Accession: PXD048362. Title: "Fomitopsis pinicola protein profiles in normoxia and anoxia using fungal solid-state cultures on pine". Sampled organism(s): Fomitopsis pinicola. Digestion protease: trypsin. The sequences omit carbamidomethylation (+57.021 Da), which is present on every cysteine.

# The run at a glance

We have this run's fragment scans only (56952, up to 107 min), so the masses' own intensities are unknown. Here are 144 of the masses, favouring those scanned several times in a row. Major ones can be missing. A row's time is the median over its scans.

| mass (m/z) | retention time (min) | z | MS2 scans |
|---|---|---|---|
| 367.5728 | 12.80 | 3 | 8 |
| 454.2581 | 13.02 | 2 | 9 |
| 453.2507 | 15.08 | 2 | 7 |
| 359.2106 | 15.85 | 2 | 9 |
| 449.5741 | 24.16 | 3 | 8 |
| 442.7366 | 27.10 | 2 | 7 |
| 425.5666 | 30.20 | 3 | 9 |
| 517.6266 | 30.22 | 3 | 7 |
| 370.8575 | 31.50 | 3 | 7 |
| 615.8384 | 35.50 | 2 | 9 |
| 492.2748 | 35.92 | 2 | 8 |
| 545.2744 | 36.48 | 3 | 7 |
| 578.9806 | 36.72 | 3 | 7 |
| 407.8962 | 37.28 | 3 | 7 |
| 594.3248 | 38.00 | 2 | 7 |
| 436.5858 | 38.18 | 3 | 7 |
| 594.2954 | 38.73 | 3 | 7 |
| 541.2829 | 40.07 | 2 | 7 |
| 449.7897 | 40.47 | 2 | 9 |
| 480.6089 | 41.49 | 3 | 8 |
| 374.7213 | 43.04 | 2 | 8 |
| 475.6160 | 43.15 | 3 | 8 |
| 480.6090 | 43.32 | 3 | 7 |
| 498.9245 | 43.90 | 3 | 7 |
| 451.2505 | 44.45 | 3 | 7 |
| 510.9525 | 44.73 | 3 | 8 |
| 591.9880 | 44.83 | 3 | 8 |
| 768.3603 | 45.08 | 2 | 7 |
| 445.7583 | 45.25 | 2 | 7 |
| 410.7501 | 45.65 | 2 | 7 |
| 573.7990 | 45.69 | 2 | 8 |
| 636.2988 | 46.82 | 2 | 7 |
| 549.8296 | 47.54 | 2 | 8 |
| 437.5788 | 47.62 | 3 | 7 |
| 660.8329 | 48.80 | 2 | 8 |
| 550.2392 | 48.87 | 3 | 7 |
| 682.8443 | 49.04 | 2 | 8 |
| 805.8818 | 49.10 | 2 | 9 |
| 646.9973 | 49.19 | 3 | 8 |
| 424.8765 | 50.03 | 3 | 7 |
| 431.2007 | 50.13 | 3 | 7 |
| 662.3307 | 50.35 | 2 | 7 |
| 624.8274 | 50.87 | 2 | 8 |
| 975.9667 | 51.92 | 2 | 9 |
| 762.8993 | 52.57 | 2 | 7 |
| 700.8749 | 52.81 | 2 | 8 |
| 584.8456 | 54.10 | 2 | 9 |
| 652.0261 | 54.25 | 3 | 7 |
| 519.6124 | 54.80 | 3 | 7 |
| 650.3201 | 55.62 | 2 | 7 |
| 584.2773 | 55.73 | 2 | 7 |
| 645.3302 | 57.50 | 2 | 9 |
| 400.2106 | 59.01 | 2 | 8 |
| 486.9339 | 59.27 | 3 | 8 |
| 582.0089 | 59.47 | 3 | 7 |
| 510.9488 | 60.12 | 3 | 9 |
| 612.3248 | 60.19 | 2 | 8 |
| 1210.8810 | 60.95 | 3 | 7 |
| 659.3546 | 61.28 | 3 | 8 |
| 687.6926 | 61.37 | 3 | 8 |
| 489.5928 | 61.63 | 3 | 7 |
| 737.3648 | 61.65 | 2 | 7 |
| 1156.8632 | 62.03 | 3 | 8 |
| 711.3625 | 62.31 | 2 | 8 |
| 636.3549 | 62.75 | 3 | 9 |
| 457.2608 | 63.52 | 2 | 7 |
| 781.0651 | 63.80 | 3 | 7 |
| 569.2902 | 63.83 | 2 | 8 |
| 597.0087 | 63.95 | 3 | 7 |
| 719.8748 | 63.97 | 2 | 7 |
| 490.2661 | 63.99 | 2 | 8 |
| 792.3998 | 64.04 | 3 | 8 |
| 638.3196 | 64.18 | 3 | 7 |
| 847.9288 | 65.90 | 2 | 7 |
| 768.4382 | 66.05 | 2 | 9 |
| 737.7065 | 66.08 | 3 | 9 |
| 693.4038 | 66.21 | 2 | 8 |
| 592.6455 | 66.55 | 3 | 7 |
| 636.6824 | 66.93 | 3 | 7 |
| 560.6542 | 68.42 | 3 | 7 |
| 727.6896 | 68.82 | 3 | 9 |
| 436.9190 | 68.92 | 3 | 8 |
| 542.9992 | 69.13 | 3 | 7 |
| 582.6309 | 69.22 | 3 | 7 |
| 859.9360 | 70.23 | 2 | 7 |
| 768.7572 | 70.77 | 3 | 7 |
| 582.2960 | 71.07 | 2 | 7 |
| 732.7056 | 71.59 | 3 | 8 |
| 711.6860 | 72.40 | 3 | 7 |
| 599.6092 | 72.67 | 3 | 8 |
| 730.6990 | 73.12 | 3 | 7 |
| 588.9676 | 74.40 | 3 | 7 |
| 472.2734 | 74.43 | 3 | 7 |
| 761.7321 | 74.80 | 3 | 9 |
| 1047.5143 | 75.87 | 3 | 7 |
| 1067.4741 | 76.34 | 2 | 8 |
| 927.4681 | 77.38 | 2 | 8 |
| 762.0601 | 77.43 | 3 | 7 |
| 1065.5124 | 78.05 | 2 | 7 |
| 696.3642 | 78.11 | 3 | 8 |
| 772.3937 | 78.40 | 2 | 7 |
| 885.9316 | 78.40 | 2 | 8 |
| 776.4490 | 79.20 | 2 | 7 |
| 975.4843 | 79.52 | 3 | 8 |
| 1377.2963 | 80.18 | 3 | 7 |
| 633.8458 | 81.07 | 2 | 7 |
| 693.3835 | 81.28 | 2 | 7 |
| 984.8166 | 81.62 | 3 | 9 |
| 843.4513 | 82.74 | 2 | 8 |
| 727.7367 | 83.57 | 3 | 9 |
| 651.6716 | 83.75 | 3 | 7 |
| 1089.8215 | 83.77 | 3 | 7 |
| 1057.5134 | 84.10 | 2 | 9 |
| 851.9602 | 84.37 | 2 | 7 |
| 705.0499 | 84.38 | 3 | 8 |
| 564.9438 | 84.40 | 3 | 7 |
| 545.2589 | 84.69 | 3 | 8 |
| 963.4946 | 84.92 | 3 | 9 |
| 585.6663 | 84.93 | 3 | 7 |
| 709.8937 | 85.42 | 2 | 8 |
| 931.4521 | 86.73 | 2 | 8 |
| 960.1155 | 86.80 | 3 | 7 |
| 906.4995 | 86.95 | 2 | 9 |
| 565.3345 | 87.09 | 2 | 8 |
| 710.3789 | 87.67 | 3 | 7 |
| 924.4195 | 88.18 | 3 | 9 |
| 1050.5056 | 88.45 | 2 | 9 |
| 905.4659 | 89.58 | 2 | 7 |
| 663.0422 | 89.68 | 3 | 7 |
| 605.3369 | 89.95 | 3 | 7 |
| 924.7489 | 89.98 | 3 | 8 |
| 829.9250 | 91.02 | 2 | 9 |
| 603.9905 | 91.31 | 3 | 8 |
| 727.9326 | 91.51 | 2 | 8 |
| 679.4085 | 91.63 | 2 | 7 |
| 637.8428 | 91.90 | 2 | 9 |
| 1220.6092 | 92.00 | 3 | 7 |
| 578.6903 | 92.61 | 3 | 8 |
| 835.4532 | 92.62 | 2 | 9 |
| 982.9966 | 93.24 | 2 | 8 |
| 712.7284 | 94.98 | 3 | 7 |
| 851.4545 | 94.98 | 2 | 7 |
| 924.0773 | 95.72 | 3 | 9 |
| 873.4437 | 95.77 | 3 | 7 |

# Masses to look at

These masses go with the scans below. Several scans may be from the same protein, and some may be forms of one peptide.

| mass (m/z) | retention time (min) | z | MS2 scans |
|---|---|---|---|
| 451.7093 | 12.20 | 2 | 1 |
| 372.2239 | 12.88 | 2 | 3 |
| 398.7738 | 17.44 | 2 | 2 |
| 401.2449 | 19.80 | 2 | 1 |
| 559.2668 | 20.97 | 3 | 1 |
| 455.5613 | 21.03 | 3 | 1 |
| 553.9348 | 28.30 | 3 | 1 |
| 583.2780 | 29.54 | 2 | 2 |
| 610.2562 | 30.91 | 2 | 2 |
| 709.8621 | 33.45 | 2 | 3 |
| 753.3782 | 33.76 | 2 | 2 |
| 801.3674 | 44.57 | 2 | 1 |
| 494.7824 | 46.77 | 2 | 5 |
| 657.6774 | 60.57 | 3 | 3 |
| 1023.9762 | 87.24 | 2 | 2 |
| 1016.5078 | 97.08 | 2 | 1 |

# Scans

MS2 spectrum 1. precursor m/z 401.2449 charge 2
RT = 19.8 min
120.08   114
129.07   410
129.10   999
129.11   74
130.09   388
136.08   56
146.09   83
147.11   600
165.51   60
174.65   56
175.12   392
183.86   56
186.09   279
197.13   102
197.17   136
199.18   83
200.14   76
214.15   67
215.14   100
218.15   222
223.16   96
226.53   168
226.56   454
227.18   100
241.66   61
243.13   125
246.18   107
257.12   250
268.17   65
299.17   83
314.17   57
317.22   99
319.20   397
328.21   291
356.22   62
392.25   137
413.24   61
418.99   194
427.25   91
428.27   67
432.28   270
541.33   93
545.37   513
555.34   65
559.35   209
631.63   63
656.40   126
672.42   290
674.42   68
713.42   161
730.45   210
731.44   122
Assignments: 129.07 b2; 129.10 y1-H2O; 130.09 y1-NH3; 147.11 y1; 186.09 internal-GQ; 197.13 internal-LT-H2O; 199.18 internal-LL-CO; 200.14 y2-H2O; 215.14 internal-LT; 218.15 y2; 227.18 internal-LL; 257.12 b3; 319.20 y3; 328.21 y6-H2O²⁺; 432.28 y4; 545.37 y5; 656.40 y6-NH3; 713.42 y7-NH3; 730.45 y7
Assignment: AGQLLTAK
Chance of being right: 99%
Source protein: Importin N-terminal domain-containing protein (FOMPIDRAFT_1141460, S8G104, Fomitopsis schrenkii)

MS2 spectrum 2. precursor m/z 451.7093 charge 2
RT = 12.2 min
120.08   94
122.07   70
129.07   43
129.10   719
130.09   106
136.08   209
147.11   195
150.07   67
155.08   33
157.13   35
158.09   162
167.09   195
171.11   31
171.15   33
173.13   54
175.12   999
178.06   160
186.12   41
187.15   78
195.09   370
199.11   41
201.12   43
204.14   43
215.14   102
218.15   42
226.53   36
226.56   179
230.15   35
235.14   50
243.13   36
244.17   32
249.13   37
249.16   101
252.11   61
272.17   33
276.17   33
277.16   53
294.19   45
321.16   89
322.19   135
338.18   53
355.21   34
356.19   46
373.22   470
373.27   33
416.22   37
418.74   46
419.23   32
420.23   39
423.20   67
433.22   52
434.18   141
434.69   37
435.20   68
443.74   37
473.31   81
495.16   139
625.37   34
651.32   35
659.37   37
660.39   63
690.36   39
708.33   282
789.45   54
Assignments: 136.08 Imm-Y; 158.09 y1-NH3; 167.09 a2; 171.11 internal-PT-CO; 175.12 y1; 195.09 b2; 199.11 internal-PT; 252.11 b3; 276.17 y2; 355.21 y3-H2O; 356.19 y3-NH3; 373.22 y3; 423.20 y7²⁺; 651.32 y5; 708.33 y6
Assignment: GHGYDPTR
Chance of being right: 95%
Source protein: Heat shock protein 30 (FOMPIDRAFT_1044655, S8G7V5, Fomitopsis schrenkii)

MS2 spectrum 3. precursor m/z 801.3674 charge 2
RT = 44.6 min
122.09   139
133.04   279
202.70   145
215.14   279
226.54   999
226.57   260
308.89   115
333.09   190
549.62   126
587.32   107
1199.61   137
Assignments: 1199.61 y9
Assignment: ETGDWYAVKTM[Oxidation]ER
Chance of being right: 50%
Source protein: Kinase-like protein (DAEQUDRAFT_532131, A0A165M927, Daedalea quercina), if the peptide is right

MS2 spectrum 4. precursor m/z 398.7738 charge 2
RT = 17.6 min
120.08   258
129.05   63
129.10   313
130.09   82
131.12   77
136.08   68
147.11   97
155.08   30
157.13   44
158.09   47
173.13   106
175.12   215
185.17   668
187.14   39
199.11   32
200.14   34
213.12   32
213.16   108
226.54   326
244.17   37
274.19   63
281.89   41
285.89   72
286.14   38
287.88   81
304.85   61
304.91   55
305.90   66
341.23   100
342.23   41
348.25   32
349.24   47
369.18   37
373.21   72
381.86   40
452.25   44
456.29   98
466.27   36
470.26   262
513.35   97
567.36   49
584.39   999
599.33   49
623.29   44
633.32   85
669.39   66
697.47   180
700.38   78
Assignments: 129.10 y1-H2O; 130.09 y1-NH3; 147.11 y1; 185.17 a2; 213.16 b2; 244.17 y2; 341.23 internal-ALR; 349.24 y6²⁺; 513.35 y4; 567.36 y5-NH3; 584.39 y5; 697.47 y6
Assignment: VIALRPK
Chance of being right: 75%
Source protein: Importin N-terminal domain-containing protein (FOMPIDRAFT_1141460, S8G104, Fomitopsis schrenkii), if the peptide is right

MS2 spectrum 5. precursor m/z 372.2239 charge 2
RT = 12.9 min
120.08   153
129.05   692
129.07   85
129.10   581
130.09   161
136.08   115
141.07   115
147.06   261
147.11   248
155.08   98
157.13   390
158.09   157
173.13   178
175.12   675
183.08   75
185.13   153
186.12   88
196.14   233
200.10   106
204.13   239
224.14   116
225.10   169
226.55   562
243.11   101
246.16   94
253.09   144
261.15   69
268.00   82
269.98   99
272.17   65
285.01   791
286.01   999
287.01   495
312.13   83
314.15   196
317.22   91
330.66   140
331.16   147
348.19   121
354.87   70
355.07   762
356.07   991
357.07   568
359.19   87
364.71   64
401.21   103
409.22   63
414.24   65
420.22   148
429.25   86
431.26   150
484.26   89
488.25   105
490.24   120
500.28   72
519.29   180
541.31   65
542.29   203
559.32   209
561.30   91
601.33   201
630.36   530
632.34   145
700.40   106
Assignments: 129.10 y1-H2O; 130.09 y1-NH3; 147.11 y1; 157.13 a2; 185.13 b2; 186.12 y2-H2O; 204.13 y2; 317.22 y3; 409.22 b4-H2O; 414.24 y4-NH3; 431.26 y4; 559.32 y5; 630.36 y6
Assignment: LAQNIGK
Chance of being right: 98%
Source protein: Importin N-terminal domain-containing protein (FOMPIDRAFT_1141460, S8G104, Fomitopsis schrenkii)
Likely interfering peptide: TSSHVLSPER, charge 3, m/z 371.53; its peaks: 175.12 y1; 401.21 y3; 488.25 y4; 601.33 y5; 700.40 y6

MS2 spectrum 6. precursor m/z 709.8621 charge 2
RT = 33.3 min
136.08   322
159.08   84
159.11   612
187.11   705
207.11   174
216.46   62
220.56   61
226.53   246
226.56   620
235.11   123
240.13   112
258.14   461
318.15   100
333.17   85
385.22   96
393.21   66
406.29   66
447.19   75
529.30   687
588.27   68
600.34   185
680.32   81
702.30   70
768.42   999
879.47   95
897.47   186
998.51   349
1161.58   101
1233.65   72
Assignments: 136.08 Imm-Y; 159.11 a2; 187.11 b2; 207.11 internal-AY-CO; 235.11 internal-AY; 240.13 b3-H2O; 258.14 b3; 333.17 y3; 529.30 y5; 600.34 y6; 768.42 y8; 897.47 y9; 998.51 y10; 1161.58 y11
Assignment: SVAYTEPAAPVGEK
Chance of being right: 99%
Source protein: Heat shock protein 30 (FOMPIDRAFT_1044655, S8G7V5, Fomitopsis schrenkii)

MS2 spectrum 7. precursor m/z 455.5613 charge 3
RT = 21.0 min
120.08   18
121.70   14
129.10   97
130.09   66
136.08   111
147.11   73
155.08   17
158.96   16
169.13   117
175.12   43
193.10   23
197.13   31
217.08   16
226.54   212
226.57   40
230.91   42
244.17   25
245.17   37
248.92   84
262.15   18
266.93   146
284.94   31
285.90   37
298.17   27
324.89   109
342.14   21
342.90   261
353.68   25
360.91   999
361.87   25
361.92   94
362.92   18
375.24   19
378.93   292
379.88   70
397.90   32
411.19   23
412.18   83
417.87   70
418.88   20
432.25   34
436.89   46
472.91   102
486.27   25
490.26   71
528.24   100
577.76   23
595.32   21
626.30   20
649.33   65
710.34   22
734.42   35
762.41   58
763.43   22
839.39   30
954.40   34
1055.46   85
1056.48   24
Assignments: 136.08 Imm-Y; 175.12 y1; 298.17 y4²⁺; 353.68 y5-H2O²⁺; 411.19 y6-H2O²⁺; 417.87 y10³⁺; 432.25 y3; 528.24 y8²⁺; 577.76 y9²⁺; 595.32 y4; 626.30 y10²⁺; 839.39 y6; 954.40 y7; 1055.46 y8
Assignment: IPVTDDEYKER
Chance of being right: 90%
Source protein: Importin N-terminal domain-containing protein (FOMPIDRAFT_1141460, S8G104, Fomitopsis schrenkii)

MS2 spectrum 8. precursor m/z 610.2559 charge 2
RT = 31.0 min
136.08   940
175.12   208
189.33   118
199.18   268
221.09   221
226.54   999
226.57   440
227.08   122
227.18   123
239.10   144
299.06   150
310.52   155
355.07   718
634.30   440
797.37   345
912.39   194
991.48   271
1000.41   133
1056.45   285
Assignments: 136.08 Imm-Y; 175.12 y1; 221.09 b2; 634.30 y5; 797.37 y6; 912.39 y7; 1056.45 y9
Assignment: YGSDYGICER
Chance of being right: 99%
Source protein: Importin N-terminal domain-containing protein (FOMPIDRAFT_1141460, S8G104, Fomitopsis schrenkii)

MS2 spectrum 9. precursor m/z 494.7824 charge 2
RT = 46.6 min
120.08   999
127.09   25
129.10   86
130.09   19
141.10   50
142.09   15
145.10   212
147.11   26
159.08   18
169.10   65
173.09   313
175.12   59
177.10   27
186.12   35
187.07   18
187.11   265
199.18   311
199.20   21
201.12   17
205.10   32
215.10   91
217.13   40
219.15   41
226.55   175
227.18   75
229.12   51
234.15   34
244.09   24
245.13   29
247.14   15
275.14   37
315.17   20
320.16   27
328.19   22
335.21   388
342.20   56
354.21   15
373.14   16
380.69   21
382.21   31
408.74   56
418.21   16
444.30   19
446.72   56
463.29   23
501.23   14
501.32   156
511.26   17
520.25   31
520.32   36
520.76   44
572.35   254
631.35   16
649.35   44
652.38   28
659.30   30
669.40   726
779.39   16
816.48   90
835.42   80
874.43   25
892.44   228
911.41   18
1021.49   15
Assignments: 120.08 Imm-F; 141.10 internal-PA-CO; 145.10 a2; 169.10 internal-PA; 173.09 b2; 175.12 y1; 217.13 internal-FP-CO; 245.13 internal-FP; 320.16 b3; 335.21 y7²⁺; 382.21 internal-PAGGV; 408.74 y8²⁺; 444.30 y4; 501.32 y5; 572.35 y6; 652.38 y7-NH3; 669.40 y7; 816.48 y8
Assignment: TAFPAGGVLR
Chance of being right: 99%
Source protein: Heat shock protein 30 (FOMPIDRAFT_1044655, S8G7V5, Fomitopsis schrenkii)
Likely interfering peptide: LLDVFGGEEGKTSK, charge 3, m/z 493.93; its peaks: 147.11 y1; 227.18 b2; 234.15 y2; 342.20 b3; 463.29 y4; 649.35 y6; 835.42 y8; 892.44 y9

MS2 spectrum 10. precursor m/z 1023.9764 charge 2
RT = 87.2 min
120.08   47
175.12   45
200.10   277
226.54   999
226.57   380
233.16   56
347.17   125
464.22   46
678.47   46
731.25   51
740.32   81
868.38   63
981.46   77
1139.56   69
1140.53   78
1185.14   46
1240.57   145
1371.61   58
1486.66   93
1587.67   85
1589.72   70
Assignments: 120.08 Imm-F; 175.12 y1; 200.10 b2; 347.17 b3; 740.32 y6; 868.38 y7; 981.46 y8; 1240.57 y11; 1371.61 y12; 1486.66 y13; 1587.67 y14
Assignment: AQFLTDMTSAIQSAEYDR
Chance of being right: 99%
Source protein: Importin N-terminal domain-containing protein (FOMPIDRAFT_1141460, S8G104, Fomitopsis schrenkii)

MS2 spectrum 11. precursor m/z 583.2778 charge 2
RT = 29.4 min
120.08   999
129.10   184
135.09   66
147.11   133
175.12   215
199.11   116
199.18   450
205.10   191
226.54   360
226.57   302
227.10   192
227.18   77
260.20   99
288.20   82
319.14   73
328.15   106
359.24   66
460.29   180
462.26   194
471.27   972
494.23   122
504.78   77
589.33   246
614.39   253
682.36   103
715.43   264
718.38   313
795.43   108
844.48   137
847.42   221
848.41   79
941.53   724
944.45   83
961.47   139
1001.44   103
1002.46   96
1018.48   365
Assignments: 120.08 Imm-F; 175.12 y1; 205.10 b2; 288.20 y2; 319.14 b3; 359.24 y3; 460.29 y4; 589.33 y5; 718.38 y6; 847.42 y7; 944.45 y8-NH3; 961.47 y8; 1018.48 y9
Assignment: FGNEEETALR
Chance of being right: 99%
Source protein: Importin N-terminal domain-containing protein (FOMPIDRAFT_1141460, S8G104, Fomitopsis schrenkii)

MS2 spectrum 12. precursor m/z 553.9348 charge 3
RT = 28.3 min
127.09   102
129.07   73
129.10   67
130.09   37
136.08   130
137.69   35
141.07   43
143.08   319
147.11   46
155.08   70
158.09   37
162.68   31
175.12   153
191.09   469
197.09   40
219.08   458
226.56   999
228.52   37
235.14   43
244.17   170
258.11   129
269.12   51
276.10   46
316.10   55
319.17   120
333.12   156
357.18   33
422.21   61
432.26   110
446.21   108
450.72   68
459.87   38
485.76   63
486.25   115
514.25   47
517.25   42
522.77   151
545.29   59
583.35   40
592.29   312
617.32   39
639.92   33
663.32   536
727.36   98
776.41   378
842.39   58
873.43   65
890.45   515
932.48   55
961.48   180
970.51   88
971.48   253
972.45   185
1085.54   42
Assignments: 129.10 y1-H2O; 130.09 y1-NH3; 147.11 y1; 191.09 a2; 219.08 b2; 244.17 y2; 276.10 b3; 485.76 y9²⁺; 970.51 y9; 1085.54 y10
Assignment: SMGAEVDPTDDKAVPK
Chance of being right: 90%
Source protein: Importin N-terminal domain-containing protein (FOMPIDRAFT_1141460, S8G104, Fomitopsis schrenkii)
Likely interfering peptide: M[Oxidation]ANLACIGSR, charge 2, m/z 554.77; its peaks: 175.12 y1; 319.17 y3; 333.12 b3; 432.26 y4; 446.21 b4; 592.29 y5; 663.32 y6; 776.41 y7; 890.45 y8; 961.48 y9

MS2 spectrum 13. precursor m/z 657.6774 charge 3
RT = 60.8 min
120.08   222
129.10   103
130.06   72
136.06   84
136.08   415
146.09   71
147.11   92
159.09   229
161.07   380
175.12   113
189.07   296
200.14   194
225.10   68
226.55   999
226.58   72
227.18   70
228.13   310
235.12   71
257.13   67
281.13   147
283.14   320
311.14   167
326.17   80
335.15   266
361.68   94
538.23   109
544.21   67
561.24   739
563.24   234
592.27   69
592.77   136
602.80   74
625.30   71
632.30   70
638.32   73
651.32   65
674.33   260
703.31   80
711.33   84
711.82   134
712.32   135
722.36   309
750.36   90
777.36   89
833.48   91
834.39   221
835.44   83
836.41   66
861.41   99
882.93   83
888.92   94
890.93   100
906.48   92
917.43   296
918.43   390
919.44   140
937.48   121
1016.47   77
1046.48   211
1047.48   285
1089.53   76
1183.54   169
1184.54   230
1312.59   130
Assignments: 129.10 y1-H2O; 147.11 y1; 159.09 Imm-W; 225.10 b2; 326.17 b6²⁺; 335.15 b3-H2O; 361.68 b7²⁺; 538.23 b5; 638.32 y5; 651.32 b6; 722.36 b7; 835.44 b8; 906.48 b9; 937.48 y7
Assignment: HSQNALALAQWLEQHPK
Chance of being right: 99%
Source protein: Putative O-acetylhomoserine-lyase (DAEQUDRAFT_693909, A0A165NXJ8, Daedalea quercina)
Likely interfering peptide: GMINIQQHEGWLPECR, charge 3, m/z 656.65; its peaks: 175.12 y1; 189.07 b2; 561.24 y4; 674.33 y5; 917.43 y7; 1183.54 y9

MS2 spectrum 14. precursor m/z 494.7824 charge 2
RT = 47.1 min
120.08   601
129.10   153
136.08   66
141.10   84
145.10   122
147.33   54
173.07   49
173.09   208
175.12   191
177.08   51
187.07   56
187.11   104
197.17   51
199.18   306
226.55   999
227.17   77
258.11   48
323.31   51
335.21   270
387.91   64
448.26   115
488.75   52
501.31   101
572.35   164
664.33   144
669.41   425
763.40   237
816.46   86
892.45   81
The same precursor as scan 9. Shared peaks include scan 9's b2, y1, y5, y6, y7 and y7²⁺.
Assignments: 120.08 Imm-F; 145.10 a2; 173.09 b2; 175.12 y1; 335.21 y7²⁺; 501.31 y5; 572.35 y6; 669.41 y7
Assignment: TAFPAGGVLR
Chance of being right: 99%
Source protein: Heat shock protein 30 (FOMPIDRAFT_1044655, S8G7V5, Fomitopsis schrenkii)

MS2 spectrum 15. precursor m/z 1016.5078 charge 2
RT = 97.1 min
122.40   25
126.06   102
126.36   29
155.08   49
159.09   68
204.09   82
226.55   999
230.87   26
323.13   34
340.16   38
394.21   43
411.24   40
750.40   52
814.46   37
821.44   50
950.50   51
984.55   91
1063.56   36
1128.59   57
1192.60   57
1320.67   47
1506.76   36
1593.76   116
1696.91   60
Assignments: 155.08 b2; 159.09 Imm-W; 323.13 b4-NH3; 340.16 b4; 750.40 y6; 821.44 y7; 1063.56 y9; 1192.60 y10; 1320.67 y11; 1593.76 y13
Assignment: GPNAVSWQEIEAPLFSMR
Chance of being right: 90%
Source protein: Importin N-terminal domain-containing protein (FOMPIDRAFT_1141460, S8G104, Fomitopsis schrenkii)

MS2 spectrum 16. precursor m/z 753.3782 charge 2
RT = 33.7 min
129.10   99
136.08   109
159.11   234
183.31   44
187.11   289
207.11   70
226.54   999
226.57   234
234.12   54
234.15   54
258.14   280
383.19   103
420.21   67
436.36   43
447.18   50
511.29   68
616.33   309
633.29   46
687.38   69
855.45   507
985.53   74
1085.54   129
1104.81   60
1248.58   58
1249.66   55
Compared with scan 6, this peptide measures about 87.03 Da heavier. Shared peaks include scan 6's b2 and b3. Moved by the same mass: that scan's y3 to 420.21 (y4 here), y5 to 616.33 (y6 here), y8 to 855.45 (y9 here), y10 to 1085.54 (y11 here).
Assignments: 136.08 Imm-Y; 159.11 a2; 187.11 b2; 234.15 y2; 258.14 b3; 383.19 internal-PVGE; 420.21 y4; 511.29 internal-PVGEK; 616.33 y6; 633.29 b6-H2O; 855.45 y9; 1085.54 y11
Assignment: SVAYTEPAAPVGEKS
Chance of being right: 99%
Source protein: Heat shock protein 30 (FOMPIDRAFT_1044655, S8G7V5, Fomitopsis schrenkii)

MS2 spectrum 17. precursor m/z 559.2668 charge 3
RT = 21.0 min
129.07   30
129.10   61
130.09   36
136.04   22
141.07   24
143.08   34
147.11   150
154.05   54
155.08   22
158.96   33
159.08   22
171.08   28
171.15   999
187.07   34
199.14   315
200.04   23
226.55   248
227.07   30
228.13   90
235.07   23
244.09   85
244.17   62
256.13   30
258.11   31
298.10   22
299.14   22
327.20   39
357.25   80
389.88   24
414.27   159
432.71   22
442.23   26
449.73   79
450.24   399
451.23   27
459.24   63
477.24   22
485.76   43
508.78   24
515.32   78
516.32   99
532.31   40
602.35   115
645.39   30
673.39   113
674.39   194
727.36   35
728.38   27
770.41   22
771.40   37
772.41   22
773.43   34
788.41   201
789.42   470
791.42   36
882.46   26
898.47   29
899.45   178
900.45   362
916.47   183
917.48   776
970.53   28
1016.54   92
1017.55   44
Against scan 12, the neutral mass is about 16.00 Da heavier. Shared peaks include that scan's y1, y2, y9 and y9²⁺. Moved by the same mass: scan 12's b2 to 235.07.
Assignments: 129.10 y1-H2O; 130.09 y1-NH3; 147.11 y1; 171.08 b2-CH4SO; 235.07 b2; 244.17 y2; 299.14 b4-CH4SO; 414.27 y4; 477.24 y9-NH3²⁺; 485.76 y9²⁺; 772.41 y7; 970.53 y9
Assignment: SM[Oxidation]GAEVDPTDDKAVPK
Chance of being right: 90%
Source protein: Importin N-terminal domain-containing protein (FOMPIDRAFT_1141460, S8G104, Fomitopsis schrenkii)
Likely interfering peptide: VVQDASTGPLK, charge 2, m/z 557.81; its peaks: 199.14 b2; 327.20 b3; 442.23 b4; 515.32 y5; 602.35 y6; 673.39 y7; 788.41 y8; 916.47 y9

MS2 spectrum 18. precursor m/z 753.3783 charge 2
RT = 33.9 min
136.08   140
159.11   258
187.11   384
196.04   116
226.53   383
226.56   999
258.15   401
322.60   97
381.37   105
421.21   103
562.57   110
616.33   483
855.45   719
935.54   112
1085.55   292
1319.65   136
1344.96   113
The same precursor as scan 16 and at about the same time. Shared peaks include that scan's b2, b3, y6, y9 and y11.
Assignments: 136.08 Imm-Y; 159.11 a2; 187.11 b2; 258.15 b3; 421.21 b4; 616.33 y6; 855.45 y9; 1085.55 y11; 1319.65 y13
Assignment: SVAYTEPAAPVGEKS
Chance of being right: 90%
Source protein: Heat shock protein 30 (FOMPIDRAFT_1044655, S8G7V5, Fomitopsis schrenkii)

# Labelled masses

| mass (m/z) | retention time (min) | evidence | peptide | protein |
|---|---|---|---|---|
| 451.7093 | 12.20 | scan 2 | GHGYDPTR | Heat shock protein 30 (S8G7V5) |
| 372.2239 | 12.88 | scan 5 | LAQNIGK | Importin N-terminal domain-containing protein (S8G104) |
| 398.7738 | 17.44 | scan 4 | VIALRPK (uncertain) | Importin N-terminal domain-containing protein (S8G104), if the peptide is right |
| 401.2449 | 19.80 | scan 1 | AGQLLTAK | Importin N-terminal domain-containing protein (S8G104) |
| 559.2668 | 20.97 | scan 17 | SM[Oxidation]GAEVDPTDDKAVPK | Importin N-terminal domain-containing protein (S8G104) |
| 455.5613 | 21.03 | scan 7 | IPVTDDEYKER | Importin N-terminal domain-containing protein (S8G104) |
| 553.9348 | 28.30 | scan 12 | SMGAEVDPTDDKAVPK | Importin N-terminal domain-containing protein (S8G104) |
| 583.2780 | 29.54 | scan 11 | FGNEEETALR | Importin N-terminal domain-containing protein (S8G104) |
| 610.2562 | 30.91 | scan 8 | YGSDYGICER | Importin N-terminal domain-containing protein (S8G104) |
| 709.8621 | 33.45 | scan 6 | SVAYTEPAAPVGEK | Heat shock protein 30 (S8G7V5) |
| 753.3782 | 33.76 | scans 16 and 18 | SVAYTEPAAPVGEKS | Heat shock protein 30 (S8G7V5) |
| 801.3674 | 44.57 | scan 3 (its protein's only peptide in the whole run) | ETGDWYAVKTM[Oxidation]ER (uncertain) | Kinase-like protein (A0A165M927), if the peptide is right (rests on one peptide) |
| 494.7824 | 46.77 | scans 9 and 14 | TAFPAGGVLR | Heat shock protein 30 (S8G7V5) |
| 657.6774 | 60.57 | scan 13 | HSQNALALAQWLEQHPK | Putative O-acetylhomoserine-lyase (A0A165NXJ8) |
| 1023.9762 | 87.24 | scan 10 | AQFLTDMTSAIQSAEYDR | Importin N-terminal domain-containing protein (S8G104) |
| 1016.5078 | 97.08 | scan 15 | GPNAVSWQEIEAPLFSMR | Importin N-terminal domain-containing protein (S8G104) |

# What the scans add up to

- Scans 1, 5, 7, 8, 10, 11, 12, 15 and 17: 8 peptides of Importin N-terminal domain-containing protein (FOMPIDRAFT_1141460, S8G104, Fomitopsis schrenkii). These scans cover residues 157-175, 339-345, 423-456, 647-656, 706-715 and 889-906 of its 932 residues. Scan 4 may belong here too.
- Scans 2, 6, 9, 14, 16 and 18: 4 peptides of Heat shock protein 30 (FOMPIDRAFT_1044655, S8G7V5, Fomitopsis schrenkii). These scans cover residues 89-96, 178-187 and 257-271 of its 275 residues.